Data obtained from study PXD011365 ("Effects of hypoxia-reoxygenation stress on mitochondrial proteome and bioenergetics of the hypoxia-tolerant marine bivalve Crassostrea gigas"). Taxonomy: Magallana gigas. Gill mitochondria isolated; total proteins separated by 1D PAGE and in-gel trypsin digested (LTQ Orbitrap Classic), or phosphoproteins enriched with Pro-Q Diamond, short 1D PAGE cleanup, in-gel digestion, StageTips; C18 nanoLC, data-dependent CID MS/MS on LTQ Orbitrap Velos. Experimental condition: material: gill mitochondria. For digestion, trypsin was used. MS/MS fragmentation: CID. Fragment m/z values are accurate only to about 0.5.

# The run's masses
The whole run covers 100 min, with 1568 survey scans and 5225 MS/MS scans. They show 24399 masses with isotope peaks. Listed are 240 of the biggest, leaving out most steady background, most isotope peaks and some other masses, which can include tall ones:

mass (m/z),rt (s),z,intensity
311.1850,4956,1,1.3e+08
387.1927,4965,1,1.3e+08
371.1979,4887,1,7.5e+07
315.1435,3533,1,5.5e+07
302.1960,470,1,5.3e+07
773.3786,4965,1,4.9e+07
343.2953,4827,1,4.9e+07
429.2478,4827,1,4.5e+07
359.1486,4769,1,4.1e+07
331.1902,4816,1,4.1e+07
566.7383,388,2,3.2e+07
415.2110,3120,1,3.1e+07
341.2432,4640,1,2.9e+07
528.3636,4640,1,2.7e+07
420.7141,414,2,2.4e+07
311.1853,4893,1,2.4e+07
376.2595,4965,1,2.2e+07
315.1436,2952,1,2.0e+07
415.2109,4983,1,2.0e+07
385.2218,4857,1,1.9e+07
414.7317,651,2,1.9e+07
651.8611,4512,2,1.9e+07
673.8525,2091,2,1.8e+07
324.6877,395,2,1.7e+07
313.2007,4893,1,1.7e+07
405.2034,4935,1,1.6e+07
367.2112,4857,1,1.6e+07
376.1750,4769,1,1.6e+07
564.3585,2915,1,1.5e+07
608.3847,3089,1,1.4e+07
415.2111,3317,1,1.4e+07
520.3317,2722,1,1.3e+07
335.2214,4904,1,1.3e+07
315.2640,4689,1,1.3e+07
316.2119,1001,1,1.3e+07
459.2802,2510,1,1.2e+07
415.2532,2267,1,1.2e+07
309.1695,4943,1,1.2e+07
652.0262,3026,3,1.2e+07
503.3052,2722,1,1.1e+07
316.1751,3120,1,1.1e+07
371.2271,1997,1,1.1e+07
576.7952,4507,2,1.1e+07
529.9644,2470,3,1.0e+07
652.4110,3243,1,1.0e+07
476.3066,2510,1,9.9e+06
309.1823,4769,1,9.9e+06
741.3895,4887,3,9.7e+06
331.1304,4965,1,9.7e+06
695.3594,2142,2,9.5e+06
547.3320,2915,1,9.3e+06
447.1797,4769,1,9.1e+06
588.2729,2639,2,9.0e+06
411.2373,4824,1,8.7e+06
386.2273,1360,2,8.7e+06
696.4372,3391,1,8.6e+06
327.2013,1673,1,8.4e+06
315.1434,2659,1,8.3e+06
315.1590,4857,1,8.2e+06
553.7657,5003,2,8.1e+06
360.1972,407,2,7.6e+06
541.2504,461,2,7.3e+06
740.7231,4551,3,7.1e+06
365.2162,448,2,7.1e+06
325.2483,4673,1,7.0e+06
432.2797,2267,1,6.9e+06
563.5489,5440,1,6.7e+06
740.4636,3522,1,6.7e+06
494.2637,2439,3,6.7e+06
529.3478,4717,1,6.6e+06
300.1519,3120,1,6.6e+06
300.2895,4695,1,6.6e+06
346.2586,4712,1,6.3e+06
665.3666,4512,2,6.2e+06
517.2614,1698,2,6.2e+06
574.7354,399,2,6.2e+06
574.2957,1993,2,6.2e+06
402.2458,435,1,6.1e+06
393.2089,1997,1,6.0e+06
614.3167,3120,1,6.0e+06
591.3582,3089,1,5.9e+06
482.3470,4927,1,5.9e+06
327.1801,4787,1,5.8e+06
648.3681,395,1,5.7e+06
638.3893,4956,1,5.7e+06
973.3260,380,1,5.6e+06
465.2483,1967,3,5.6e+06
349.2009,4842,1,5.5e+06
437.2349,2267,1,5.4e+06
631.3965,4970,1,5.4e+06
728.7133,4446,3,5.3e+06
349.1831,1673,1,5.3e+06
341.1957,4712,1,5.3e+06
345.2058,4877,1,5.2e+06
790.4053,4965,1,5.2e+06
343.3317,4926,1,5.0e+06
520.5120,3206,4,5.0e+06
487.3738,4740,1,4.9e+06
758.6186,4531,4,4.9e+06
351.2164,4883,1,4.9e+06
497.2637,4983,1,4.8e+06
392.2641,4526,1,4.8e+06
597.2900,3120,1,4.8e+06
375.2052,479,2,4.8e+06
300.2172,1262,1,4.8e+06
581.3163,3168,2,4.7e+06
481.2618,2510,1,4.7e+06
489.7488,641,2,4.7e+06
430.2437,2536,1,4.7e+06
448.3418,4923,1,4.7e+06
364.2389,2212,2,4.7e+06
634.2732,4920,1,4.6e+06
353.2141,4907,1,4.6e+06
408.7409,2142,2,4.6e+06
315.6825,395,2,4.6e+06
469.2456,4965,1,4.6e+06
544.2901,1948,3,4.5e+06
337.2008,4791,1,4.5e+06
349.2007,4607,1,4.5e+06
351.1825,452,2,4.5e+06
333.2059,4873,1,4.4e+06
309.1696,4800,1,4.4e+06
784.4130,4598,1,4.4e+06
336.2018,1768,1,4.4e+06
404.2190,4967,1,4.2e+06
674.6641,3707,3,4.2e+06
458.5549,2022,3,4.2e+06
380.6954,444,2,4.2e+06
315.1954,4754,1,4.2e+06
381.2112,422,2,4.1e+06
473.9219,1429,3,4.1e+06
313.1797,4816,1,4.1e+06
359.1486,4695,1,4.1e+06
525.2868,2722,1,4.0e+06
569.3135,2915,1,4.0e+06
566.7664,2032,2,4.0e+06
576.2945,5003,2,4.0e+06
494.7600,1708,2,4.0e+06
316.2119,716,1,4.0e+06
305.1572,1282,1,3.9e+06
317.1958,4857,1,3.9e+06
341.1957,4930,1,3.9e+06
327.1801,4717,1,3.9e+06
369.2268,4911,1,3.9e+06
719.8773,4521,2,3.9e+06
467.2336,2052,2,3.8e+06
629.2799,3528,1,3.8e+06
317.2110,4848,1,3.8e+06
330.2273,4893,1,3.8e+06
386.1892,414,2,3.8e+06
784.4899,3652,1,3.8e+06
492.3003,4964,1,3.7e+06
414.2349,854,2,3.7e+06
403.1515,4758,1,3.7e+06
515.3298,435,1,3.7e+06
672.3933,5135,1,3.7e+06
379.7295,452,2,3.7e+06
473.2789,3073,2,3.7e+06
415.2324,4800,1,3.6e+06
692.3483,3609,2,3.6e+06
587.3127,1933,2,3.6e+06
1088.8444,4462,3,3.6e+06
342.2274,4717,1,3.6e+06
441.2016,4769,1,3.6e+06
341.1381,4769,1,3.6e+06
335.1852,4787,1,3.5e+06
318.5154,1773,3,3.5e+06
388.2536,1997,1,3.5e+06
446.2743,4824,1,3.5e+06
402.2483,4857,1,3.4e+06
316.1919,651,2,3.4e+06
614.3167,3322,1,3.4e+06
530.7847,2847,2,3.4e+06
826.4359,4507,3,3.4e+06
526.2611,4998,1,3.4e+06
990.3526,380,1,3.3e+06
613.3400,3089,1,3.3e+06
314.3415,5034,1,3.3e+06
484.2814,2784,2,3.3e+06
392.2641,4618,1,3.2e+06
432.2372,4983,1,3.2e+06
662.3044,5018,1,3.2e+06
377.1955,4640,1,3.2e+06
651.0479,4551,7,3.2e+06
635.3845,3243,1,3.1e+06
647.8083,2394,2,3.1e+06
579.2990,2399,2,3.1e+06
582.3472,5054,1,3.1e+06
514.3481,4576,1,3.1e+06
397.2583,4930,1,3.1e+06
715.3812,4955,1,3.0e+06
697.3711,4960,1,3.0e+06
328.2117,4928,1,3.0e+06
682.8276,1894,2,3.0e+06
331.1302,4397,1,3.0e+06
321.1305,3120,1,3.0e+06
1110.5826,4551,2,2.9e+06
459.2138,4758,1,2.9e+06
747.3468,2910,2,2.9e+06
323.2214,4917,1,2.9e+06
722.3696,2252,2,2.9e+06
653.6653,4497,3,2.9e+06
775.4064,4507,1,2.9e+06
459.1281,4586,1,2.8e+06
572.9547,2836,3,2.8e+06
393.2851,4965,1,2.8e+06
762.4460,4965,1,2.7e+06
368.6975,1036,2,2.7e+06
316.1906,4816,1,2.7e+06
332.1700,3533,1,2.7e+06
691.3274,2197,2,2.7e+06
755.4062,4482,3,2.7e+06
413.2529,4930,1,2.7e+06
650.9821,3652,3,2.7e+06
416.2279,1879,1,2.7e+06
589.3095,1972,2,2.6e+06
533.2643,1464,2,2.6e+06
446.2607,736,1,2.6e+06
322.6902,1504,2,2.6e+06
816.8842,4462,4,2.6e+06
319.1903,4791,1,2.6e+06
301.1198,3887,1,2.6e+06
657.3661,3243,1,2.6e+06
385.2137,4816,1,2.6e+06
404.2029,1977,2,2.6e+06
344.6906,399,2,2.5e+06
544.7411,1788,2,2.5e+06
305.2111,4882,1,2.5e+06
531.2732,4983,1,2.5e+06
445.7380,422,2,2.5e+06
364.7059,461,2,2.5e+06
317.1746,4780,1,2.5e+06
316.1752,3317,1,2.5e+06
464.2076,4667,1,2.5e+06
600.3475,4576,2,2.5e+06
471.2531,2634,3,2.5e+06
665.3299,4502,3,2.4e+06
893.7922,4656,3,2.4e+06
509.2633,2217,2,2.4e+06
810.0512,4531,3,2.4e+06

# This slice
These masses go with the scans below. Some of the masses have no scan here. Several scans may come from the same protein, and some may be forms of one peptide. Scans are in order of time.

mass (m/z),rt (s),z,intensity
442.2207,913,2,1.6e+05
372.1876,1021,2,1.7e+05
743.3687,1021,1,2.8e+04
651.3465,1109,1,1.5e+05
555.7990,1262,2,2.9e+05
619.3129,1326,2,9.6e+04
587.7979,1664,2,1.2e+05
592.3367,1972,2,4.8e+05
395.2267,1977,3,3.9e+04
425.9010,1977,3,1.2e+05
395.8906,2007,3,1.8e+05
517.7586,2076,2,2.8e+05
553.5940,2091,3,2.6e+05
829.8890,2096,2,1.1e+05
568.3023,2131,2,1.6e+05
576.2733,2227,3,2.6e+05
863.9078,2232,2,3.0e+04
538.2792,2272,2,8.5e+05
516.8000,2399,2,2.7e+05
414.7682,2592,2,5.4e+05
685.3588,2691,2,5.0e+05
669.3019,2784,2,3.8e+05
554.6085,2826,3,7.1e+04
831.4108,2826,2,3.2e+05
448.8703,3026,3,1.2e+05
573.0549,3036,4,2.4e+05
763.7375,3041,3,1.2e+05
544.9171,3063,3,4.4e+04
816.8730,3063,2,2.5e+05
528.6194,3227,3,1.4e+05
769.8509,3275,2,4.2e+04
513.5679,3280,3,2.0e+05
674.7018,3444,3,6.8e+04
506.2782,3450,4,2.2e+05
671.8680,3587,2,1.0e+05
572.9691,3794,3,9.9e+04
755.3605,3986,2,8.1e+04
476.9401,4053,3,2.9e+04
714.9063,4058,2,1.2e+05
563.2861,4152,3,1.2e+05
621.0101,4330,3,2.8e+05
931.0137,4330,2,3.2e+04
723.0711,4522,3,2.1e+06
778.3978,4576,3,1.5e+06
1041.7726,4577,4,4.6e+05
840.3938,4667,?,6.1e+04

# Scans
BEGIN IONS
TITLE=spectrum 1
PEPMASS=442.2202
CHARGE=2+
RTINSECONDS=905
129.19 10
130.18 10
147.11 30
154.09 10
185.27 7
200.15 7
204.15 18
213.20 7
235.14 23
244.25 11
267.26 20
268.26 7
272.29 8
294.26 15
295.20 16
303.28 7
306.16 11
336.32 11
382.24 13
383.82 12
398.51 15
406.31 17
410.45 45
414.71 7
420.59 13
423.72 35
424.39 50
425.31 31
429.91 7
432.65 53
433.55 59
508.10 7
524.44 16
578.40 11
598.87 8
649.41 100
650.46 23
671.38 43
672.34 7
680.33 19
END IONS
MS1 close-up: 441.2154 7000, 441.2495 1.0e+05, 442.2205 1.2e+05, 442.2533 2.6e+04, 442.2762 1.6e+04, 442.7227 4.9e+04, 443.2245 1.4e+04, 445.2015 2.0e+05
Peak identities:
| m/z | ion |
|---|---|
| 147.11 | y1 +K |
| 204.15 | y2 +G |
| 303.28 | y3 +V |
| 578.40 | y5 +QF |
| 649.41 | y6 +A |
| 235.14 | b2 +SM[Oxidation] |
| 306.16 | b3 +A |
| 680.33 | b6 +QFV |
| 129.19 | y1-H2O |
| 130.18 | y1-NH3 |
| 433.55 | parent-H2O++ |
| 650.46 | y6 isotope |
Candidate peptides:
1. SM[Oxidation]AQFVGK	99%
Source protein: Mitochondrial carrier-like protein 2 (A0A8W8J9K7, Magallana gigas)

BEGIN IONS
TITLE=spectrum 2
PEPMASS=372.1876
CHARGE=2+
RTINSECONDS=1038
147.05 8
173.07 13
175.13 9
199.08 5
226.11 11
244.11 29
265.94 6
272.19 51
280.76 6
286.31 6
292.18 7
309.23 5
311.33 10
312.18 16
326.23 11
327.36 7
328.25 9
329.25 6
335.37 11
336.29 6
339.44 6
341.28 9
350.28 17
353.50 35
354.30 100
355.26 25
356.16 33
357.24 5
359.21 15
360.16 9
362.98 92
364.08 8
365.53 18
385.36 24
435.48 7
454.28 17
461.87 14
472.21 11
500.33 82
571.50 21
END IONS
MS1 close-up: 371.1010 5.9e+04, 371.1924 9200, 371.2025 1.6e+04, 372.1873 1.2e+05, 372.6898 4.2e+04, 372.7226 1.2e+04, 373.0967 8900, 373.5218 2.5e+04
Peak identities:
| m/z | ion |
|---|---|
| 175.13 | y1 +R |
| 272.19 | y2 +P |
| 385.36 | y3 +I |
| 500.33 | y4 +D |
| 286.31 | y5++ +A |
| 173.07 | b2 +DG |
| 244.11 | b3 +A |
| 359.21 | b4 +D |
| 472.21 | b5 +I |
| 226.11 | b3-H2O |
| 454.28 | b5-H2O |
| 362.98 | parent-H2O++ |
Candidate peptides:
1. DGADIPR	95%
Source protein: Cadherin domain-containing protein (A0A8W8I323, Magallana gigas)

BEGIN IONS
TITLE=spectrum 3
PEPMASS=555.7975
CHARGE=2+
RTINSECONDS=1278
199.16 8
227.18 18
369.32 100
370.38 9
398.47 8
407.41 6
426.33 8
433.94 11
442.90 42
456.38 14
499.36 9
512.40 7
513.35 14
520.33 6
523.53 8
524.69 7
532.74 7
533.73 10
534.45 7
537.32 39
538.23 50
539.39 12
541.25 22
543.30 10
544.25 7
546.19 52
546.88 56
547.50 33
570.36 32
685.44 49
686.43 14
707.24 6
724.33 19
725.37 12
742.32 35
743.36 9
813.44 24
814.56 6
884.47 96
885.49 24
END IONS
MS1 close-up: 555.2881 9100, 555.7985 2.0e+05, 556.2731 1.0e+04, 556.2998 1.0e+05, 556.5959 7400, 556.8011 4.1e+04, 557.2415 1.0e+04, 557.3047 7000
Peak identities:
| m/z | ion |
|---|---|
| 369.32 | y3 +PPR |
| 456.38 | y4 +S |
| 513.35 | y5 +G |
| 570.36 | y6 +G |
| 685.44 | y7 +D |
| 813.44 | y8 +Q |
| 407.41 | y8++ |
| 884.47 | y9 +A |
| 442.90 | y9++ |
| 499.36 | y10++ +L |
| 227.18 | b2 +IL |
| 426.33 | b4 +AQ |
| 541.25 | b5 +D |
| 742.32 | b8 +GGS |
| 433.94 | y9-H2O++ |
| 724.33 | b8-H2O |
| 199.16 | a2 |
| 546.88 | parent-H2O++ |
| 370.38 | y3 isotope |
| 686.43 | y7 isotope |
| 743.36 | b8 isotope |
| 814.56 | y8 isotope |
| 885.49 | y9 isotope |
Candidate peptides:
1. ILAQDGGSPPR	99%
Source protein: Cadherin domain-containing protein (A0A8W8I323, Magallana gigas)

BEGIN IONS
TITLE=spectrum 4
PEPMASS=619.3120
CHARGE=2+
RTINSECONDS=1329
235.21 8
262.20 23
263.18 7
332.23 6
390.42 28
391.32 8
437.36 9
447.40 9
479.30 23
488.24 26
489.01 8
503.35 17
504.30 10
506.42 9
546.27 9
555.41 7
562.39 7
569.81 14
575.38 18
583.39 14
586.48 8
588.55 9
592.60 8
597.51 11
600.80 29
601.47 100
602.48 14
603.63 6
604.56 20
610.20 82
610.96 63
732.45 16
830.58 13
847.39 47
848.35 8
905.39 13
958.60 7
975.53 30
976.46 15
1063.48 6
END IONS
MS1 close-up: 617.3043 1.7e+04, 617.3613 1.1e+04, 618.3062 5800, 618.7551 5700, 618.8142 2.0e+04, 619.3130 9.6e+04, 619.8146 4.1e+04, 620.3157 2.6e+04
Peak identities:
| m/z | ion |
|---|---|
| 262.20 | y2 +SR |
| 390.42 | y3 +Q |
| 503.35 | y4 +L |
| 604.56 | y5 +T |
| 732.45 | y6 +Q |
| 847.39 | y7 +D |
| 975.53 | y8 +Q |
| 569.81 | y9++ +Y |
| 506.42 | b4 |
| 1063.48 | b9 |
| 586.48 | y5-H2O |
| 488.24 | b4-H2O |
| 235.21 | a2 |
| 830.58 | b7-H2O or y7-NH3 |
| 610.20 | parent-H2O++ |
Candidate peptides:
1. VYQDQTLQSR	99%
Source protein: MAM and LDL-receptor class A domain-containing protein 2 (CGI_10016401, K1Q6C7, Magallana gigas)

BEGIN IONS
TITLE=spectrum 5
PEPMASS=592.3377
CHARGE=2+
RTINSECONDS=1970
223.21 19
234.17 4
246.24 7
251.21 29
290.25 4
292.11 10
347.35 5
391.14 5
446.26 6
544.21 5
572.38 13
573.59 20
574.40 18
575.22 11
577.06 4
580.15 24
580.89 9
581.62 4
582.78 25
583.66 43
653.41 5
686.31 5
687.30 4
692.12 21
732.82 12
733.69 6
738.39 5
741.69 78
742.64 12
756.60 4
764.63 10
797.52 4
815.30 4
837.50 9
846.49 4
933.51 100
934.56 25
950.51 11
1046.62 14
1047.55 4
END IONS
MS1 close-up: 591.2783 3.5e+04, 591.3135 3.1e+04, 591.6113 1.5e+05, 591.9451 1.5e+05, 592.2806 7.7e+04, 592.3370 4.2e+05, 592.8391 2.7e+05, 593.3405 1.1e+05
Peak identities:
| m/z | ion |
|---|---|
| 234.17 | y2 +SK |
| 347.35 | y3 +L |
| 446.26 | y4 +V |
| 846.49 | y8 |
| 933.51 | y9 +S |
| 1046.62 | y10 +I |
| 251.21 | b2 +HI |
| 738.39 | b7 |
| 837.50 | b8 +V |
| 950.51 | b9 +L |
| 223.21 | a2 |
| 583.66 | parent-H2O++ |
| 934.56 | y9 isotope |
| 1047.55 | y10 isotope |
Candidate peptides:
1. HISSEAIVLSK	99%
Source protein: Dolichyl-diphosphooligosaccharide--protein glycosyltransferase subunit 2 (CGI_10009177, K1QHM2, Magallana gigas)

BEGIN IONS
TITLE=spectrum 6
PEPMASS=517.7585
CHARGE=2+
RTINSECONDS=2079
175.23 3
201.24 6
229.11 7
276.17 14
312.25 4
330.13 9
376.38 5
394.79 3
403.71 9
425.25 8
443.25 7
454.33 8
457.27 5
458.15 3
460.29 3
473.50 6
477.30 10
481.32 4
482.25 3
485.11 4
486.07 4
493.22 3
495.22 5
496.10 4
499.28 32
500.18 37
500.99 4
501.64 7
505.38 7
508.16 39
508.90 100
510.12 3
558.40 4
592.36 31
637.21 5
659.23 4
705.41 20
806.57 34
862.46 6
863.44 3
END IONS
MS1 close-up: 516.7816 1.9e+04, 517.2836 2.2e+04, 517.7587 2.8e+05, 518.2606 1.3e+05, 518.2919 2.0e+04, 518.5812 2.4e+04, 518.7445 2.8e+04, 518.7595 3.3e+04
Peak identities:
| m/z | ion |
|---|---|
| 175.23 | y1 +R |
| 376.38 | y3 +SN |
| 477.30 | y4 +T |
| 592.36 | y5 +D |
| 705.41 | y6 +L |
| 806.57 | y7 +T |
| 403.71 | y7++ |
| 229.11 | b2 +DL |
| 330.13 | b3 +T |
| 443.25 | b4 +L |
| 558.40 | b5 +D |
| 659.23 | b6 +T |
| 312.25 | b3-H2O |
| 425.25 | b4-H2O |
| 201.24 | a2 |
| 508.90 | parent-H2O++ |
Candidate peptides:
1. DLTLDTSNR	99%
Source protein: Cadherin domain-containing protein (A0A8W8I323, Magallana gigas)

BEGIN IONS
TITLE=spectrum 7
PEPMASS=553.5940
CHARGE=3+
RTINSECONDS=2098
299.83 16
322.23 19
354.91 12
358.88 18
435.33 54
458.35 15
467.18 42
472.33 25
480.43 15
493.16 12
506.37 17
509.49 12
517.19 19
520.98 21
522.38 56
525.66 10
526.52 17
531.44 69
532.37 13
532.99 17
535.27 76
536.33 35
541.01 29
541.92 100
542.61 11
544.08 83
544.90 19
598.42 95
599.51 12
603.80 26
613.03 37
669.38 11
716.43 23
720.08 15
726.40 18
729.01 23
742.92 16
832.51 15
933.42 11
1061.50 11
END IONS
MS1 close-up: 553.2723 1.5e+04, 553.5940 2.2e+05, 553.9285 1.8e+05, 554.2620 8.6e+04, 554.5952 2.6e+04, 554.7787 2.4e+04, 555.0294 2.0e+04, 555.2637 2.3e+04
Peak identities:
| m/z | ion |
|---|---|
| 322.23 | y2 +M[Oxidation]R |
| 435.33 | y3 +L |
| 598.42 | y4 +Y |
| 299.83 | y4++ |
| 726.40 | y5 +Q |
| 729.01 | y12++ |
| 832.51 | b8 |
| 933.42 | b9 +T |
| 467.18 | b9++ |
| 1061.50 | b10 +Q |
| 531.44 | b10++ |
| 613.03 | b11++ +Y |
| 669.38 | b12++ +L |
| 742.92 | b13++ +M[Oxidation] |
| 720.08 | y12-H2O++ |
| 458.35 | b9-H2O++ |
| 522.38 | b10-H2O++ |
| 603.80 | b11-H2O++ |
| 599.51 | y4 isotope |
Candidate peptides:
1. SDLKADSDTQYLM[Oxidation]R	99%
Source protein: Cadherin domain-containing protein (A0A8W8I323, Magallana gigas)

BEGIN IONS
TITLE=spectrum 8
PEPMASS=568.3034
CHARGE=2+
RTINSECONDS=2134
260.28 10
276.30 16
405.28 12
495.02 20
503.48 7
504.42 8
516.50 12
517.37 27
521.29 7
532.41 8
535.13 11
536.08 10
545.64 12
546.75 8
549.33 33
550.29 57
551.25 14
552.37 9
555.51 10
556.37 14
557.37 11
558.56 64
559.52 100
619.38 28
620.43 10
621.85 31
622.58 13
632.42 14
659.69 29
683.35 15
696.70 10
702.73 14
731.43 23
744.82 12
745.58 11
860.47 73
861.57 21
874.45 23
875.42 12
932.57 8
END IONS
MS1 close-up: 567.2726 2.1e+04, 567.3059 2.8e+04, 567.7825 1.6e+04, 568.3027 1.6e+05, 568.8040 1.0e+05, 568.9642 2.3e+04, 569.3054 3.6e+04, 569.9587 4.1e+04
Peak identities: no ion series assigned
Candidate peptides: not identified

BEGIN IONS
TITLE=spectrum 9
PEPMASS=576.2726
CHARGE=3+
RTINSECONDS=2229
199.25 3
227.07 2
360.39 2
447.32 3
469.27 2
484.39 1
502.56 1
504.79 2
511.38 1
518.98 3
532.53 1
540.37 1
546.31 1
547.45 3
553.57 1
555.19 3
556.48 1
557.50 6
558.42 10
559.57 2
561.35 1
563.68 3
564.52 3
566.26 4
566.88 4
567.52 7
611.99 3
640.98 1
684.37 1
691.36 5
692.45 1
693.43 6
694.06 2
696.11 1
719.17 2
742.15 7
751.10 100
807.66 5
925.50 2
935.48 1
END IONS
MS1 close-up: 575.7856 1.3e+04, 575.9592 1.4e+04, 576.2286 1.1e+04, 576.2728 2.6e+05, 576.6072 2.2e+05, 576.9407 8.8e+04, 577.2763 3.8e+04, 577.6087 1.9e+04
Peak identities:
| m/z | ion |
|---|---|
| 447.32 | y4 |
| 691.36 | y6 +DE |
| 547.45 | y9++ +RM[Oxidation]V |
| 611.99 | y10++ +E |
| 693.43 | y11++ +Y |
| 751.10 | y12++ +D |
| 807.66 | y13++ +I |
| 227.07 | b2 +LI |
| 518.98 | b8++ |
| 558.42 | y5-H2O |
| 199.25 | a2 |
| 559.57 | y5-H2O isotope |
| 692.45 | y6 isotope |
Candidate peptides:
1. LIDYERM[Oxidation]VDESGQR	99%
Source protein: Saccharopine dehydrogenase (NAD(+), L-glutamate-forming) (A0A8W8LL21, Magallana gigas)

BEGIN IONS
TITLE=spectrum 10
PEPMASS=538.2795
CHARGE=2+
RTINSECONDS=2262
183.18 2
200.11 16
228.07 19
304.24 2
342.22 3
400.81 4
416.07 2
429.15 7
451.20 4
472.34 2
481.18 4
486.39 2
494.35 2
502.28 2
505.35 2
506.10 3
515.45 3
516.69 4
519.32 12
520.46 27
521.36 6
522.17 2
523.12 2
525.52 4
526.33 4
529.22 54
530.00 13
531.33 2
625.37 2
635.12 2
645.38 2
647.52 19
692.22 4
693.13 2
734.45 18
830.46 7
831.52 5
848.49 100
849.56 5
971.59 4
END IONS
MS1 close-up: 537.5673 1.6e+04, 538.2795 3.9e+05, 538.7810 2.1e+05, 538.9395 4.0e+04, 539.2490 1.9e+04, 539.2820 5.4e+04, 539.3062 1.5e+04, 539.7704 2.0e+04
Peak identities:
| m/z | ion |
|---|---|
| 304.24 | y2 +ER |
| 451.20 | y3 +F |
| 647.52 | y5 +PV |
| 734.45 | y6 +S |
| 848.49 | y7 +N |
| 228.07 | b2 +NI |
| 342.22 | b3 +N |
| 429.15 | b4 +S |
| 526.33 | b5 +P |
| 625.37 | b6 +V |
| 830.46 | y7-H2O |
| 472.34 | y8-H2O++ |
| 200.11 | a2 |
| 529.22 | parent-H2O++ |
| 849.56 | y7 isotope |
Candidate peptides:
1. NINSPVFER	99%
Source protein: Cadherin domain-containing protein (A0A8W8I323, Magallana gigas)

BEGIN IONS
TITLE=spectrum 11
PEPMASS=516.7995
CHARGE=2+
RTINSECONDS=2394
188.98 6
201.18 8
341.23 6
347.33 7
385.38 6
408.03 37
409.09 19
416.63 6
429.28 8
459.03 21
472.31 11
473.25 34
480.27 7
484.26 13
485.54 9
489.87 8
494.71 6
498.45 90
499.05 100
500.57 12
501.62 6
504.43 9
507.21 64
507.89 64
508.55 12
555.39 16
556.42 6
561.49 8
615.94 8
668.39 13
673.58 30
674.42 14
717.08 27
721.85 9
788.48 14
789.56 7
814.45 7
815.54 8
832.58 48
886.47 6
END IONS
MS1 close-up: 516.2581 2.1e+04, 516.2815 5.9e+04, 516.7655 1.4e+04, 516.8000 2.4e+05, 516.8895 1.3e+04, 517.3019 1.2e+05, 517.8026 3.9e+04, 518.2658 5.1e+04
Peak identities:
| m/z | ion |
|---|---|
| 561.49 | y5 |
| 832.58 | y8 +SAL |
| 201.18 | b2 +VT |
| 472.31 | b5 +SAL |
| 886.47 | b9 |
| 814.45 | y8-H2O |
| 815.54 | y8-NH3 |
| 408.03 | y8-H2O++ |
| 341.23 | b4-H2O |
| 555.39 | b6-H2O |
| 507.89 | parent-H2O++ |
| 556.42 | b6-H2O isotope |
Candidate peptides:
1. VTSALTEALK	90%
Source protein: Dolichyl-diphosphooligosaccharide--protein glycosyltransferase subunit 2 (CGI_10009177, K1QHM2, Magallana gigas)

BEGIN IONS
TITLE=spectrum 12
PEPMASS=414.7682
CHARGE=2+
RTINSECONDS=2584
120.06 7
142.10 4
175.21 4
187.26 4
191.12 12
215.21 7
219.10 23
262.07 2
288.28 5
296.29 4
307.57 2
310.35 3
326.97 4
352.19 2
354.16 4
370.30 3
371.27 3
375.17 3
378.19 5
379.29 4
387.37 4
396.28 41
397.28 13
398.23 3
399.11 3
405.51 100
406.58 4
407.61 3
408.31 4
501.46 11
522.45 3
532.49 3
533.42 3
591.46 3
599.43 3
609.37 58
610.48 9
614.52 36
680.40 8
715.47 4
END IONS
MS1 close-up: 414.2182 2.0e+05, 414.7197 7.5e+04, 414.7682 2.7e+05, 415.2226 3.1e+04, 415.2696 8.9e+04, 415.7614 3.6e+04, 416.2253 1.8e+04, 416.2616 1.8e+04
Peak identities:
| m/z | ion |
|---|---|
| 175.21 | y1 +R |
| 288.28 | y2 +I |
| 387.37 | y3 +V |
| 501.46 | y4 +N |
| 614.52 | y5 +I |
| 715.47 | y6 +T |
| 215.21 | b2 +LT |
| 370.30 | y3-NH3 |
| 310.35 | b3-H2O |
| 187.26 | a2 |
| 405.51 | parent-H2O++ |
Candidate peptides:
1. LTINVIR	30%
2. LTINVLR	30%
3. ITINVIR	30%
Source protein: Cadherin domain-containing protein (A0A8W8I323, Magallana gigas)

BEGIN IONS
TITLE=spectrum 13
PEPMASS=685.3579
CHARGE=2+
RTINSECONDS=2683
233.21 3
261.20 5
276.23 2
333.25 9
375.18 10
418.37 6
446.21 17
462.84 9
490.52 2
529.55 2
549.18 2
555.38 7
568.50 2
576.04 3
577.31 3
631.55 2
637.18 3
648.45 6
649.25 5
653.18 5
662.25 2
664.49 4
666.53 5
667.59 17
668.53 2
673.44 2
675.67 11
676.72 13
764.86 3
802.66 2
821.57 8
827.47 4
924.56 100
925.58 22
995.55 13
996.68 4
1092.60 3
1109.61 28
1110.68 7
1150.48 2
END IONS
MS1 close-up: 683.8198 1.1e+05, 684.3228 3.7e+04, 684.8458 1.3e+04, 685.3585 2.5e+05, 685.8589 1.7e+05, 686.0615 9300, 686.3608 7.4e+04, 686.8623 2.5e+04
Peak identities:
| m/z | ion |
|---|---|
| 276.23 | y2 +TR |
| 577.31 | y5 +STI |
| 664.49 | y6 +S |
| 827.47 | y7 +Y |
| 924.56 | y8 +P |
| 462.84 | y8++ |
| 995.55 | y9 +A |
| 1109.61 | y10 +N |
| 555.38 | y10++ |
| 261.20 | b2 +FI |
| 375.18 | b3 +N |
| 446.21 | b4 +A |
| 1092.60 | y10-NH3 |
| 233.21 | a2 |
| 418.37 | a4 |
| 676.72 | parent-H2O++ |
| 925.58 | y8 isotope |
| 996.68 | y9 isotope |
| 1110.68 | y10 isotope |
Candidate peptides:
1. FINAPYSSTITR	99%
Source protein: Cadherin domain-containing protein (A0A8W8I323, Magallana gigas)

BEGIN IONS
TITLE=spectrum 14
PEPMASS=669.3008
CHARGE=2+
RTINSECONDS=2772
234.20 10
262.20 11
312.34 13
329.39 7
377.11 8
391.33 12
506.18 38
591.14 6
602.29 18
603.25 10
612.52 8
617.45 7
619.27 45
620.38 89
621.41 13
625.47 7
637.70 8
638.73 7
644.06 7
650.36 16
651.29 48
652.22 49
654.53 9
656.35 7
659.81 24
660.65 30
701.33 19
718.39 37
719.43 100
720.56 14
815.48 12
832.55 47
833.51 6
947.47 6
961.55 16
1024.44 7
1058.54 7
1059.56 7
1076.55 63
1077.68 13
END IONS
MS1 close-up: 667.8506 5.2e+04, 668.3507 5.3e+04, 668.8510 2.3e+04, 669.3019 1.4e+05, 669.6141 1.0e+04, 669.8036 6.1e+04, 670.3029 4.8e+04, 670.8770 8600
Peak identities:
| m/z | ion |
|---|---|
| 391.33 | y3 +SER |
| 620.38 | y5 +ND |
| 719.43 | y6 +V |
| 832.55 | y7 +I |
| 961.55 | y8 +E |
| 1076.55 | y9 +D |
| 612.52 | y10++ +F |
| 262.20 | b2 +NF |
| 377.11 | b3 +D |
| 619.27 | b5 +EI |
| 718.39 | b6 +V |
| 947.47 | b8 +ND |
| 1058.54 | y9-H2O |
| 234.20 | a2 |
| 506.18 | b4 or y4 |
| 602.29 | b5-NH3 or y5-H2O |
| 701.33 | b6-NH3 or y6-H2O |
| 815.48 | b7-NH3 or y7-NH3 |
| 660.65 | parent-H2O++ |
| 621.41 | y5 isotope |
| 720.56 | y6 isotope |
| 833.51 | y7 isotope |
| 1077.68 | y9 isotope |
Candidate peptides:
1. NFDEIVNDSER	99%
Source protein: Protein disulfide-isomerase (A0A8W8I1E8, Magallana gigas)

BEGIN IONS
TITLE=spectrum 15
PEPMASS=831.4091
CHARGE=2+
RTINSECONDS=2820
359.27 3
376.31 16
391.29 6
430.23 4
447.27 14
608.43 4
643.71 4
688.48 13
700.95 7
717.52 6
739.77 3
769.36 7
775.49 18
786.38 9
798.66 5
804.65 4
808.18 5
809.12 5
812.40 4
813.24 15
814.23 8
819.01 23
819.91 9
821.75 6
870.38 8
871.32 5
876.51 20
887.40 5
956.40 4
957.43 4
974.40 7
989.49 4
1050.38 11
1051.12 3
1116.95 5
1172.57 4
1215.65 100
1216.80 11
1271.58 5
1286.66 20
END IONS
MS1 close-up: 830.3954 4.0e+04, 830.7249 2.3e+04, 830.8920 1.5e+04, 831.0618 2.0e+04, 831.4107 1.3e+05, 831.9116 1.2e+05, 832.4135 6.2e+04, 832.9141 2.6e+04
Peak identities:
| m/z | ion |
|---|---|
| 391.29 | y3 +SER |
| 688.48 | y6 +PTV |
| 775.49 | y7 +S |
| 876.51 | y8 +T |
| 989.49 | y9 +I |
| 1215.65 | y11 +PE |
| 608.43 | y11++ |
| 1286.66 | y12 +A |
| 717.52 | y13++ +F |
| 376.31 | b3 +NNF |
| 447.27 | b4 +A |
| 786.38 | b7 +PEI |
| 887.40 | b8 +T |
| 974.40 | b9 +S |
| 1172.57 | b11 +PT |
| 1271.58 | b12 +V |
| 359.27 | b3-NH3 |
| 430.23 | b4-NH3 |
| 769.36 | b7-NH3 |
| 870.38 | b8-NH3 |
| 956.40 | b9-H2O |
| 871.32 | b8-NH3 isotope |
| 1216.80 | y11 isotope |
Candidate peptides:
1. NNFAPEITSPTVSER	99%
Source protein: Cadherin domain-containing protein (A0A8W8I323, Magallana gigas)

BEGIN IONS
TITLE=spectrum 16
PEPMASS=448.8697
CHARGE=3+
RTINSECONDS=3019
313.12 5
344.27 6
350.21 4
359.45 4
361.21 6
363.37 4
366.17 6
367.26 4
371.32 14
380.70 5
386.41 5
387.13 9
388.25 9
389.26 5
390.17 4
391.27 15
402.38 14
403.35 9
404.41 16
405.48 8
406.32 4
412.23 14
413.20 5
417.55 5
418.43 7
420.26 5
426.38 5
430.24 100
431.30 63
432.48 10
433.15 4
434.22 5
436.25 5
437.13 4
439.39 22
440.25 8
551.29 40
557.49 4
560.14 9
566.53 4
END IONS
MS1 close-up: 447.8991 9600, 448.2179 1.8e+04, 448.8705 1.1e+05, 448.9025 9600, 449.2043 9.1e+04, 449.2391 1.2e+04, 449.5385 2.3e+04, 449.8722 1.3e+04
Peak identities: no ion series assigned
Candidate peptides: unassigned

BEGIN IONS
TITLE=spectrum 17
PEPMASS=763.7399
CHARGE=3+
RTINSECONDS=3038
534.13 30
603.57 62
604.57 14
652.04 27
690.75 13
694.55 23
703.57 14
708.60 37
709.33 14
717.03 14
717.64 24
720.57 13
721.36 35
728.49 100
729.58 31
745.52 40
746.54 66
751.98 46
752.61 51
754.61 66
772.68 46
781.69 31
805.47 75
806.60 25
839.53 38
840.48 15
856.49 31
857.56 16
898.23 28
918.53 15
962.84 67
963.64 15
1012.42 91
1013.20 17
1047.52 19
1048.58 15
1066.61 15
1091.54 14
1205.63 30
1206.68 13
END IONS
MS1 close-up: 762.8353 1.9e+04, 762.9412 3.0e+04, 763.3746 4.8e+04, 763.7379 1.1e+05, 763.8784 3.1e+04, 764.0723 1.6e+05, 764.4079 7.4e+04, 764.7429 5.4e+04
Peak identities:
| m/z | ion |
|---|---|
| 728.49 | y7 |
| 856.49 | y8 +Q |
| 1066.61 | y10 +PI |
| 534.13 | y10++ |
| 721.36 | y13++ +LFN |
| 898.23 | y16++ +TRP |
| 962.84 | y17++ +E |
| 1012.42 | y18++ +V |
| 752.61 | b6 |
| 717.64 | b12++ |
| 781.69 | b13++ +Q |
| 1091.54 | b9-H2O |
| 1205.63 | b10-H2O |
| 603.57 | b10-H2O++ |
| 652.04 | b11-H2O++ |
| 729.58 | y7 isotope |
| 857.56 | y8 isotope |
| 1206.68 | b10-H2O isotope |
Candidate peptides:
1. EHVETRPLFNPIQPGIEQGK	90%
Source protein: C2 domain-containing protein (A0A8W8J0S9, Magallana gigas)

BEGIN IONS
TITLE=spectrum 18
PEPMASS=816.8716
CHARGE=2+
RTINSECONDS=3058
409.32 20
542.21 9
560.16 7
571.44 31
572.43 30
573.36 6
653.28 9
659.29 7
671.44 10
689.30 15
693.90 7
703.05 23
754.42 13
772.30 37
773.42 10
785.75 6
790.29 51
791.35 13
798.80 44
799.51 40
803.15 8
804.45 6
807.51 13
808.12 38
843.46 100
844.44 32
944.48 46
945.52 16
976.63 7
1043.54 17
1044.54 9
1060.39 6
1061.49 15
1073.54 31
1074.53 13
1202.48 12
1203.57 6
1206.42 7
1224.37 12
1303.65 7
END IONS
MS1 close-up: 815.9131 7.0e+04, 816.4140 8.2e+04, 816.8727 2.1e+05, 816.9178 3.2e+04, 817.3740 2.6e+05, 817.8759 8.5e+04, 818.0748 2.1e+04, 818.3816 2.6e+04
Peak identities:
| m/z | ion |
|---|---|
| 409.32 | y3 +SFR |
| 659.29 | y5 +SY |
| 843.46 | y7 +PS |
| 944.48 | y8 +T |
| 1073.54 | y9 +E |
| 1202.48 | y10 +E |
| 1303.65 | y11 +T |
| 703.05 | y12++ +T |
| 560.16 | b5 |
| 689.30 | b6 +E |
| 790.29 | b7 +T |
| 1061.49 | b10 +PSS |
| 1224.37 | b11 +Y |
| 693.90 | y12-H2O++ |
| 542.21 | b5-H2O |
| 671.44 | b6-H2O |
| 772.30 | b7-H2O |
| 1043.54 | b10-H2O |
| 1206.42 | b11-H2O |
| 808.12 | parent-H2O++ |
| 773.42 | b7-H2O isotope |
| 791.35 | b7 isotope |
| 844.44 | y7 isotope |
| 945.52 | y8 isotope |
| 1044.54 | b10-H2O isotope |
| 1074.53 | y9 isotope |
| 1203.57 | y10 isotope |
Candidate peptides:
1. DLTTEETPSSYSFR	99%
Source protein: Cadherin domain-containing protein (A0A8W8I323, Magallana gigas)

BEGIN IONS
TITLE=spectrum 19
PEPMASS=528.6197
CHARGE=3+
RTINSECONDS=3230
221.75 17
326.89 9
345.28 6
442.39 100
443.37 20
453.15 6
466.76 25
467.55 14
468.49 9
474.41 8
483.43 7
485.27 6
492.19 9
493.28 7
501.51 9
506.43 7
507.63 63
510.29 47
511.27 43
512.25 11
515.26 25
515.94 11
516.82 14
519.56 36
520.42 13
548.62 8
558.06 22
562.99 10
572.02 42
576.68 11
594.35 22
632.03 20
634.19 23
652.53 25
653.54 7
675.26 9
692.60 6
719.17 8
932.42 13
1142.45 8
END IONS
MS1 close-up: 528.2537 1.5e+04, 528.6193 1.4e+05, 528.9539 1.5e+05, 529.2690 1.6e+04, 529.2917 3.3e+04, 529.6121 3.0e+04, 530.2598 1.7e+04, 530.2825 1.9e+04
Peak identities:
| m/z | ion |
|---|---|
| 345.28 | y3 +GIR |
| 442.39 | y4 +P |
| 221.75 | y4++ |
| 652.53 | y6 +PI |
| 326.89 | y6++ |
| 519.56 | y9++ +EKE |
| 576.68 | y10++ +I |
| 634.19 | y11++ +D |
| 719.17 | y13++ +GL |
| 675.26 | b6 |
| 932.42 | b8 +KE |
| 466.76 | b8++ |
| 515.26 | b9++ +P |
| 1142.45 | b10 +I |
| 572.02 | b10++ |
| 506.43 | b9-H2O++ |
| 562.99 | b10-H2O++ |
| 443.37 | y4 isotope |
| 653.54 | y6 isotope |
Candidate peptides:
1. M[Oxidation]GLDIEKEPIPGIR	99%
Source protein: Myosin-VIIa (A0A8W8J1D5, Magallana gigas)

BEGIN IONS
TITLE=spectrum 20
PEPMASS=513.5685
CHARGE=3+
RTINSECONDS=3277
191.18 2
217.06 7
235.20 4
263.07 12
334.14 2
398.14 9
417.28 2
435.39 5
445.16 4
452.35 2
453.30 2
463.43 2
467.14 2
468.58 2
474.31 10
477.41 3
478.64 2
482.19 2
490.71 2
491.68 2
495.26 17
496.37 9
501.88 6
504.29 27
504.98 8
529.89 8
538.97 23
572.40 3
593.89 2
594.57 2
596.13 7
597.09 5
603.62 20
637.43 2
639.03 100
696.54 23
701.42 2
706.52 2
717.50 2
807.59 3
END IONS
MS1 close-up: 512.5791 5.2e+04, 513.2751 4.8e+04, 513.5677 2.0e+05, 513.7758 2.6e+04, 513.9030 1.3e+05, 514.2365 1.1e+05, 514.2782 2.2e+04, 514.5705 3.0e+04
Peak identities:
| m/z | ion |
|---|---|
| 435.39 | y3 +PYR |
| 572.40 | y4 +H |
| 474.31 | y7++ +FEV |
| 538.97 | y8++ +E |
| 603.62 | y9++ +E |
| 639.03 | y10++ +A |
| 696.54 | y11++ +D |
| 263.07 | b2 +FD |
| 334.14 | b3 +A |
| 417.28 | y3-H2O |
| 529.89 | y8-H2O++ |
| 445.16 | b4-H2O |
| 235.20 | a2 |
Candidate peptides:
1. FDAEEFEVHPYR	99%
Source protein: Saccharopine dehydrogenase (NAD(+), L-glutamate-forming) (A0A8W8LL21, Magallana gigas)

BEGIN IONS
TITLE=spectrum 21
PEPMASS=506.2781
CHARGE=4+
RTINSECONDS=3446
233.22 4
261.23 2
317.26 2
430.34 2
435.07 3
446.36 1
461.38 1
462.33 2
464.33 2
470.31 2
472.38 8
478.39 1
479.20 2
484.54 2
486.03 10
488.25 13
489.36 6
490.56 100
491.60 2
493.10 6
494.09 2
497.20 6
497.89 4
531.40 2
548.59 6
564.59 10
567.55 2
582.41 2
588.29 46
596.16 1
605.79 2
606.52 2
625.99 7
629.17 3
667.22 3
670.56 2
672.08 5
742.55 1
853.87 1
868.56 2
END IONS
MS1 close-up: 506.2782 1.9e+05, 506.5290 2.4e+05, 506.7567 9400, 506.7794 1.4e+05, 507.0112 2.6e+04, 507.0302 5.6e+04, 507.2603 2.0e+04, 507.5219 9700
Peak identities:
| m/z | ion |
|---|---|
| 430.34 | y4 |
| 868.56 | y8 |
| 548.59 | y10++ +VK |
| 605.79 | y11++ +D |
| 670.56 | y12++ +E |
| 564.59 | y15+++ +VDH |
| 588.29 | y16+++ +A |
| 261.23 | b2 +M[Oxidation]L |
| 233.22 | a2 |
| 488.25 | b13-H2O+++ or b13-NH3+++ |
Candidate peptides:
1. M[Oxidation]LAVDHEDVKPDILILGK	99%
Source protein: Ornithine aminotransferase (A0A8W8IR71, Magallana gigas)

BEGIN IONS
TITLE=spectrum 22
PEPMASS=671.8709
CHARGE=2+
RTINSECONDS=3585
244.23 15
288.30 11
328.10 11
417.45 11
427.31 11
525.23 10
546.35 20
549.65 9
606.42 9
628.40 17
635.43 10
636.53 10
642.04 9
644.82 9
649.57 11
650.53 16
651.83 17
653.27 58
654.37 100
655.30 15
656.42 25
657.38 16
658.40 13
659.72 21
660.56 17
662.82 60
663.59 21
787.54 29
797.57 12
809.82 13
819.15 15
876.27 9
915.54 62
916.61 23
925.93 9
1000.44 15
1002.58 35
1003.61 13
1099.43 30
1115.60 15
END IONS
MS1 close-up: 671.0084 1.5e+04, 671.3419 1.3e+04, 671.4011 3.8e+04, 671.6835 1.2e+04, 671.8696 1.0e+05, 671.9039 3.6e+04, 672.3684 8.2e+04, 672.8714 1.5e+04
Peak identities:
| m/z | ion |
|---|---|
| 288.30 | y2 +IR |
| 546.35 | y4 +EE |
| 787.54 | y6 +LQ |
| 915.54 | y7 +Q |
| 1002.58 | y8 +S |
| 1115.60 | y9 +L |
| 797.57 | b7 |
| 656.42 | y5-H2O |
| 662.82 | parent-H2O++ |
| 916.61 | y7 isotope |
| 1003.61 | y8 isotope |
Candidate peptides:
1. LNLSQLQEEIR	95%
Source protein: Vesicle-trafficking protein SEC22a (CGI_10023421, K1QZM0, Magallana gigas)

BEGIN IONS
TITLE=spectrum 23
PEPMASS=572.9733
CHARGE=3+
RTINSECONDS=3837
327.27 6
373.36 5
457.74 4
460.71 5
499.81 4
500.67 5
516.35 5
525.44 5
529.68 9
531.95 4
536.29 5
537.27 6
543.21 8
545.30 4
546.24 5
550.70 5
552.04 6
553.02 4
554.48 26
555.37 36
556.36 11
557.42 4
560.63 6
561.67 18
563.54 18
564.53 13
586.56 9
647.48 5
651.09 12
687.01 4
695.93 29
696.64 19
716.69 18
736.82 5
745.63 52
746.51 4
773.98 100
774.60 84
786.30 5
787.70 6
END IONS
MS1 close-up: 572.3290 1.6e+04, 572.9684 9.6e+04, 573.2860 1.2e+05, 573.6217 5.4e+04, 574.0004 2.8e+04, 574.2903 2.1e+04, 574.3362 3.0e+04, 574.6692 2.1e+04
Peak identities: no ion series assigned
Candidate peptides: none found

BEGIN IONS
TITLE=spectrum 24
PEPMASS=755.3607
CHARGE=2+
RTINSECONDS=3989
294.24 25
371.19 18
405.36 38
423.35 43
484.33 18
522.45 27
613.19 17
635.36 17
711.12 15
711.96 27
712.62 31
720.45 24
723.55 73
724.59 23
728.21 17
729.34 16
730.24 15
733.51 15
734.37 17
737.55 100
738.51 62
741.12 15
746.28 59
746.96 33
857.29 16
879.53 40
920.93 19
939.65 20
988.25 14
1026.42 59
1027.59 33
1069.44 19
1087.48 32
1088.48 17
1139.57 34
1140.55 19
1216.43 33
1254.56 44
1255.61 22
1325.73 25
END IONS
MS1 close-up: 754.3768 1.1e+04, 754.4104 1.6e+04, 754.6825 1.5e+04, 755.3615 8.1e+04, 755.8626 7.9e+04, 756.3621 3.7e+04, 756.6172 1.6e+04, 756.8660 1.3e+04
Peak identities:
| m/z | ion |
|---|---|
| 294.24 | y2 +FK |
| 423.35 | y3 +E |
| 522.45 | y4 +V |
| 635.36 | y5 +L |
| 879.53 | y7 +DE |
| 1026.42 | y8 +M[Oxidation] |
| 1139.57 | y9 +L |
| 1254.56 | y10 +D |
| 1325.73 | y11 +A |
| 711.96 | y12++ +P |
| 371.19 | b4 |
| 484.33 | b5 +L |
| 988.25 | b9 |
| 1087.48 | b10 +V |
| 1216.43 | b11 +E |
| 613.19 | b6-H2O |
| 728.21 | b7-H2O |
| 857.29 | b8-H2O |
| 1069.44 | b10-H2O |
| 1027.59 | y8 isotope |
| 1088.48 | b10 isotope |
| 1140.55 | y9 isotope |
| 1255.61 | y10 isotope |
Candidate peptides:
1. SPADLM[Oxidation]DELVEFK	99%
Source protein: C2 domain-containing protein (A0A8W8J0S9, Magallana gigas)

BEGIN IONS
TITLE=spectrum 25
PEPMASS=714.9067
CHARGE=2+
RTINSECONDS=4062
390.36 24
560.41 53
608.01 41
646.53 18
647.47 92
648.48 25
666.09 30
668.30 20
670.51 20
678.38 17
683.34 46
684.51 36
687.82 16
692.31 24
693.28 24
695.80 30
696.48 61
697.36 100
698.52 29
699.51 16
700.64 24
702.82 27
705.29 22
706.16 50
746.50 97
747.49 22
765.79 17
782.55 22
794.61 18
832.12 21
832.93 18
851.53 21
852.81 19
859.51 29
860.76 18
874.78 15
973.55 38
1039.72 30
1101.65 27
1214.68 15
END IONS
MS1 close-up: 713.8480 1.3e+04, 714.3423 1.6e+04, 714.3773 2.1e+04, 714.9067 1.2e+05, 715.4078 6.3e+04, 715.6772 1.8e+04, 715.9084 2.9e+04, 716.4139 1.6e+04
Peak identities:
| m/z | ion |
|---|---|
| 390.36 | y3 +QDK |
| 560.41 | y5 +GI |
| 647.47 | y6 +S |
| 746.50 | y7 +V |
| 859.51 | y8 +I |
| 973.55 | y9 +N |
| 1101.65 | y10 +Q |
| 1214.68 | y11 +L |
| 608.01 | y11++ |
| 683.34 | b6 |
| 782.55 | b7 +V |
| 1039.72 | b10 +SGI |
| 851.53 | b8-H2O |
| 706.16 | parent-H2O++ |
| 648.48 | y6 isotope |
| 747.49 | y7 isotope |
Candidate peptides:
1. ITLQNIVSGIQDK	99%
Source protein: Cadherin domain-containing protein (A0A8W8I323, Magallana gigas)

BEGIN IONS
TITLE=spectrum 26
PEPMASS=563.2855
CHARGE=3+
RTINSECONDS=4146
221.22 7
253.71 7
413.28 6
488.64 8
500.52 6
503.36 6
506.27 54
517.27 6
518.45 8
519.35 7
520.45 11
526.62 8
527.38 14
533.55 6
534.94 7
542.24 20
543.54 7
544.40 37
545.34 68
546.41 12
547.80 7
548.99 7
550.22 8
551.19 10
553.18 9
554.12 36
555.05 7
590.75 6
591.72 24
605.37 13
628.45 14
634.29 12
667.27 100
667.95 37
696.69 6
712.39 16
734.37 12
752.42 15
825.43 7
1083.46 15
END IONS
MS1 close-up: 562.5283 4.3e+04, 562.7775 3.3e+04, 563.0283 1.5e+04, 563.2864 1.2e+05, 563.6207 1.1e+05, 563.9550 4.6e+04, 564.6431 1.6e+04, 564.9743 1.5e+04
Peak identities:
| m/z | ion |
|---|---|
| 506.27 | y4 |
| 253.71 | y4++ |
| 605.37 | y5 +V |
| 734.37 | y6 +E |
| 488.64 | y8++ +LE |
| 545.34 | y9++ +L |
| 752.42 | y13++ |
| 712.39 | b7 |
| 825.43 | b8 +L |
| 413.28 | b8++ |
| 1083.46 | b10 +EE |
| 591.72 | b11++ +V |
| 542.24 | b5 or b10++ |
Candidate peptides:
1. AIEDLGLLEEVPM[Oxidation]DK	99%
Source protein: a variant or close relative of Saccharopine dehydrogenase (NAD(+), L-glutamate-forming) (A0A8W8LL21, Magallana gigas)

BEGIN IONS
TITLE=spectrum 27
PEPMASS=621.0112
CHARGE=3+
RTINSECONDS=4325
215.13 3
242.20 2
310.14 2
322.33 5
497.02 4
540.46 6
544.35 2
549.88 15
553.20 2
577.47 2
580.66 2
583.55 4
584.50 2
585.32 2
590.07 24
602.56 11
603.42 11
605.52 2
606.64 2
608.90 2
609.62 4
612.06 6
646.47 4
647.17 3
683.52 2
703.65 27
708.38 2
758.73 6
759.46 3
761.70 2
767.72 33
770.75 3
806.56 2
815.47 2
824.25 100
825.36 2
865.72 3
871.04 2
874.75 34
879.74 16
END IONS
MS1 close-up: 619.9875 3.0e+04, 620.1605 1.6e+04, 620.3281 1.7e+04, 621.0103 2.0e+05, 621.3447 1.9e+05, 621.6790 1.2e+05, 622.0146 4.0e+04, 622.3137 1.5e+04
Peak identities:
| m/z | ion |
|---|---|
| 322.33 | y2 +FR |
| 497.02 | y8++ |
| 540.46 | y9++ +S |
| 590.07 | y10++ +V |
| 646.47 | y11++ +I |
| 703.65 | y12++ +N |
| 767.72 | y13++ +Q |
| 824.25 | y14++ +L |
| 549.88 | y14+++ |
| 874.75 | y15++ +T |
| 583.55 | y15+++ |
| 215.13 | b2 +IT |
| 770.75 | b14++ |
Candidate peptides:
1. ITLQNIVSGIQDKEFR	99%
Source protein: Cadherin domain-containing protein (A0A8W8I323, Magallana gigas)

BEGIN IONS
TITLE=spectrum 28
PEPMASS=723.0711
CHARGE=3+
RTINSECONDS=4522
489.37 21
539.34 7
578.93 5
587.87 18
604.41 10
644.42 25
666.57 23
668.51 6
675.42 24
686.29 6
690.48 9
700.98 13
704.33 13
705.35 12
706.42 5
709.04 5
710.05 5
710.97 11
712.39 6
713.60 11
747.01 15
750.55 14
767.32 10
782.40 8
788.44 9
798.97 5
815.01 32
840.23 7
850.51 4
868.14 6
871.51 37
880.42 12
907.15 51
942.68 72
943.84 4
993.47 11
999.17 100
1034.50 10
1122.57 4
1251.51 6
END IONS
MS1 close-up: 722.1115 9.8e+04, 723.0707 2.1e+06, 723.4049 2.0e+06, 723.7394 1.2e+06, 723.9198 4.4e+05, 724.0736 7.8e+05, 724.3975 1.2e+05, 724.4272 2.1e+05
Peak identities:
| m/z | ion |
|---|---|
| 489.37 | y4 |
| 604.41 | y5 +D |
| 675.42 | y6 +A |
| 788.44 | y7 +L |
| 587.87 | y10++ +EEK |
| 644.42 | y11++ +L |
| 700.98 | y12++ +L |
| 750.55 | y13++ +V |
| 815.01 | y14++ +E |
| 871.51 | y15++ +L |
| 907.15 | y16++ +A |
| 942.68 | y17++ +A |
| 999.17 | y18++ +I |
| 666.57 | y18+++ |
| 1034.50 | y19++ +A |
| 539.34 | b6 |
| 668.51 | b7 +E |
| 767.32 | b8 +V |
| 880.42 | b9 +L |
| 993.47 | b10 +L |
| 1122.57 | b11 +E |
| 747.01 | b14++ +EKL |
| 782.40 | b15++ +A |
| 840.23 | b16++ +D |
| 578.93 | y10-H2O++ |
| 690.48 | b13++ or y19+++ |
Candidate peptides:
1. VAIAALEVLLEEKLADNAER	99%
Source protein: Ornithine aminotransferase (A0A8W8IR71, Magallana gigas)

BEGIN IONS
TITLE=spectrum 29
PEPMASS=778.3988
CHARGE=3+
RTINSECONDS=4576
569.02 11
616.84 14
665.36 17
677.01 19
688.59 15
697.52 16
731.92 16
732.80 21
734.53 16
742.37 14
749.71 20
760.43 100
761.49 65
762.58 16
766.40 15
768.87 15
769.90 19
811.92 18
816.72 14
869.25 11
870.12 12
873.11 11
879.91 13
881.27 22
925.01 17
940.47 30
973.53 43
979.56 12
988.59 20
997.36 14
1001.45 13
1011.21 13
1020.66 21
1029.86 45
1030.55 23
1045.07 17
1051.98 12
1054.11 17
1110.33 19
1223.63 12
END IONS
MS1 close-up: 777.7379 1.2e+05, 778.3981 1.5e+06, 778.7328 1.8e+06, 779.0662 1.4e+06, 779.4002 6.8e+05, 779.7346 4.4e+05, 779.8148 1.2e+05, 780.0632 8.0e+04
Peak identities:
| m/z | ion |
|---|---|
| 1223.63 | y10 |
| 732.80 | y13++ +AAV |
| 997.36 | y18++ |
| 1054.11 | y19++ +I |
| 940.47 | b9 |
| 973.53 | b18++ |
| 1029.86 | b19++ +I |
| 697.52 | b6 or y12++ |
Candidate peptides:
1. ILILDEATAAVDM[Oxidation]ETDDLIQK	90%
Source protein: ABC-type glutathione-S-conjugate transporter (A0A8W8KS48, Magallana gigas)

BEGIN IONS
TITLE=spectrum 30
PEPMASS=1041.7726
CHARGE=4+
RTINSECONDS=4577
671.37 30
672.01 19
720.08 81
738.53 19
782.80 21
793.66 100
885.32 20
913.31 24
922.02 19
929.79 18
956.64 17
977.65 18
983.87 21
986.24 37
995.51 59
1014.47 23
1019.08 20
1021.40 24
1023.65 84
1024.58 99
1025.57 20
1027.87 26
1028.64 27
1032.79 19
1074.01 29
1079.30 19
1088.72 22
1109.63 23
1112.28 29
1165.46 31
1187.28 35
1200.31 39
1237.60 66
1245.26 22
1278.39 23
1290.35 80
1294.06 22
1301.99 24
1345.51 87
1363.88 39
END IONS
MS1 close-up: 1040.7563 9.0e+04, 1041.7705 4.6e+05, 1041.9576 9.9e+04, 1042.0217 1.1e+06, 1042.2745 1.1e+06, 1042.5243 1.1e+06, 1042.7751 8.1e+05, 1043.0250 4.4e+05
Peak identities:
| m/z | ion |
|---|---|
| 671.37 | y11++ |
| 720.08 | y12++ +P |
| 793.66 | y13++ +F |
| 922.02 | y15++ +QE |
| 995.51 | y16++ +F |
| 1109.63 | y18++ +EV |
| 782.80 | y19+++ +Q |
| 1237.60 | y21++ +GA |
| 1301.99 | y22++ +Q |
| 1345.51 | y23++ +S |
| 1290.35 | b25++ |
| 1363.88 | b26++ +F |
| 1079.30 | b22-H2O++ |
| 1200.31 | y32+++ or y20-H2O++ |
Candidate peptides:
1. SIGPLVFVFTGSGNVSQGAQEVFQEFPHEYIEPESLPK	90%
Source protein: Saccharopine dehydrogenase (NAD(+), L-glutamate-forming) (A0A8W8LL21, Magallana gigas)

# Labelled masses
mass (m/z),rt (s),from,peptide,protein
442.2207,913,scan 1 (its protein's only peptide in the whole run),SM[Oxidation]AQFVGK,Mitochondrial carrier-like protein 2 (A0A8W8J9K7) (rests on one peptide)
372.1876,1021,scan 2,DGADIPR,Cadherin domain-containing protein (A0A8W8I323)
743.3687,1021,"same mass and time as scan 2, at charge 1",DGADIPR,Cadherin domain-containing protein (A0A8W8I323)
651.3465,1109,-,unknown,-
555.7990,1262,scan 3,ILAQDGGSPPR,Cadherin domain-containing protein (A0A8W8I323)
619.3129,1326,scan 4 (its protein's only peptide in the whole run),VYQDQTLQSR,MAM and LDL-receptor class A domain-containing protein 2 (K1Q6C7) (rests on one peptide)
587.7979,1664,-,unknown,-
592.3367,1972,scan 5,HISSEAIVLSK,Dolichyl-diphosphooligosaccharide--protein glycosyltransferase subunit 2 (K1QHM2)
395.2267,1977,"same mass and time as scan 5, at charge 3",HISSEAIVLSK,Dolichyl-diphosphooligosaccharide--protein glycosyltransferase subunit 2 (K1QHM2)
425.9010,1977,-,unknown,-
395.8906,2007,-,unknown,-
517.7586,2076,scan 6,DLTLDTSNR,Cadherin domain-containing protein (A0A8W8I323)
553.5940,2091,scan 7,SDLKADSDTQYLM[Oxidation]R,Cadherin domain-containing protein (A0A8W8I323)
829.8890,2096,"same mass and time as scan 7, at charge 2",SDLKADSDTQYLM[Oxidation]R,Cadherin domain-containing protein (A0A8W8I323)
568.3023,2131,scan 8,unknown,-
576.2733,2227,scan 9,LIDYERM[Oxidation]VDESGQR,"Saccharopine dehydrogenase (NAD(+), L-glutamate-forming) (A0A8W8LL21)"
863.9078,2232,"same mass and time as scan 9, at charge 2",LIDYERM[Oxidation]VDESGQR,"Saccharopine dehydrogenase (NAD(+), L-glutamate-forming) (A0A8W8LL21)"
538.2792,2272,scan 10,NINSPVFER,Cadherin domain-containing protein (A0A8W8I323)
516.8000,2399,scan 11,VTSALTEALK,Dolichyl-diphosphooligosaccharide--protein glycosyltransferase subunit 2 (K1QHM2)
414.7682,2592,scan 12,LTINVIR (I or L uncertain),Cadherin domain-containing protein (A0A8W8I323)
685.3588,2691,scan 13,FINAPYSSTITR,Cadherin domain-containing protein (A0A8W8I323)
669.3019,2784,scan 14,NFDEIVNDSER,Protein disulfide-isomerase (A0A8W8I1E8)
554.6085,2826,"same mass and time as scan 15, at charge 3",NNFAPEITSPTVSER,Cadherin domain-containing protein (A0A8W8I323)
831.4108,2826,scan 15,NNFAPEITSPTVSER,Cadherin domain-containing protein (A0A8W8I323)
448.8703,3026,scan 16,unknown,-
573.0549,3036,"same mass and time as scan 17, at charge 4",EHVETRPLFNPIQPGIEQGK,C2 domain-containing protein (A0A8W8J0S9)
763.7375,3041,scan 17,EHVETRPLFNPIQPGIEQGK,C2 domain-containing protein (A0A8W8J0S9)
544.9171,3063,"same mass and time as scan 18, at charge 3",DLTTEETPSSYSFR,Cadherin domain-containing protein (A0A8W8I323)
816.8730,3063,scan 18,DLTTEETPSSYSFR,Cadherin domain-containing protein (A0A8W8I323)
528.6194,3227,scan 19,M[Oxidation]GLDIEKEPIPGIR,Myosin-VIIa (A0A8W8J1D5)
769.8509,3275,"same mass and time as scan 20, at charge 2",FDAEEFEVHPYR,"Saccharopine dehydrogenase (NAD(+), L-glutamate-forming) (A0A8W8LL21)"
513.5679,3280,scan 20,FDAEEFEVHPYR,"Saccharopine dehydrogenase (NAD(+), L-glutamate-forming) (A0A8W8LL21)"
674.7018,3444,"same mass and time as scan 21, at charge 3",M[Oxidation]LAVDHEDVKPDILILGK,Ornithine aminotransferase (A0A8W8IR71)
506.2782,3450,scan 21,M[Oxidation]LAVDHEDVKPDILILGK,Ornithine aminotransferase (A0A8W8IR71)
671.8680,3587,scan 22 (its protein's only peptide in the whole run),LNLSQLQEEIR,Vesicle-trafficking protein SEC22a (K1QZM0) (rests on one peptide)
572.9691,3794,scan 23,unknown,-
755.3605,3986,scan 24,SPADLM[Oxidation]DELVEFK,C2 domain-containing protein (A0A8W8J0S9)
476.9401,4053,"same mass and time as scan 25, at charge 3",ITLQNIVSGIQDK,Cadherin domain-containing protein (A0A8W8I323)
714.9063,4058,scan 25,ITLQNIVSGIQDK,Cadherin domain-containing protein (A0A8W8I323)
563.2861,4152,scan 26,AIEDLGLLEEVPM[Oxidation]DK,"a variant or close relative of Saccharopine dehydrogenase (NAD(+), L-glutamate-forming) (A0A8W8LL21)"
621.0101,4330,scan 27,ITLQNIVSGIQDKEFR,Cadherin domain-containing protein (A0A8W8I323)
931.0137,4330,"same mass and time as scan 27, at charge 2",ITLQNIVSGIQDKEFR,Cadherin domain-containing protein (A0A8W8I323)
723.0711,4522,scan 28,VAIAALEVLLEEKLADNAER,Ornithine aminotransferase (A0A8W8IR71)
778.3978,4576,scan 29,ILILDEATAAVDM[Oxidation]ETDDLIQK,ABC-type glutathione-S-conjugate transporter (A0A8W8KS48)
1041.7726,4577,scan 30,SIGPLVFVFTGSGNVSQGAQEVFQEFPHEYIEPESLPK,"Saccharopine dehydrogenase (NAD(+), L-glutamate-forming) (A0A8W8LL21)"
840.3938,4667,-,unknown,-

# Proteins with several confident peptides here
- Scans 2, 3, 6, 7, 10, 12, 13, 15, 18, 25 and 27: 11 peptides of Cadherin domain-containing protein (A0A8W8I323, Magallana gigas). These scans cover residues 1526-1541, 1758-1764, 1883-1889, 1996-2010, 2066-2074, 2172-2196, 2209-2217, 2494-2507 and 2752-2763 of its 4141 residues.
- Scans 5 and 11: 2 peptides of Dolichyl-diphosphooligosaccharide--protein glycosyltransferase subunit 2 (CGI_10009177, K1QHM2, Magallana gigas). These scans cover residues 143-152 and 338-348 of its 706 residues.
- Scans 9, 20, 26 and 30: 4 peptides of Saccharopine dehydrogenase (NAD(+), L-glutamate-forming) (A0A8W8LL21, Magallana gigas) or of its close relatives.
- Scans 17 and 24: 2 peptides of C2 domain-containing protein (A0A8W8J0S9, Magallana gigas). These scans cover residues 267-279 and 1819-1838 of its 2135 residues.
- Scans 21 and 28: 2 peptides of Ornithine aminotransferase (A0A8W8IR71, Magallana gigas). These scans cover residues 300-317 and 357-376 of its 462 residues.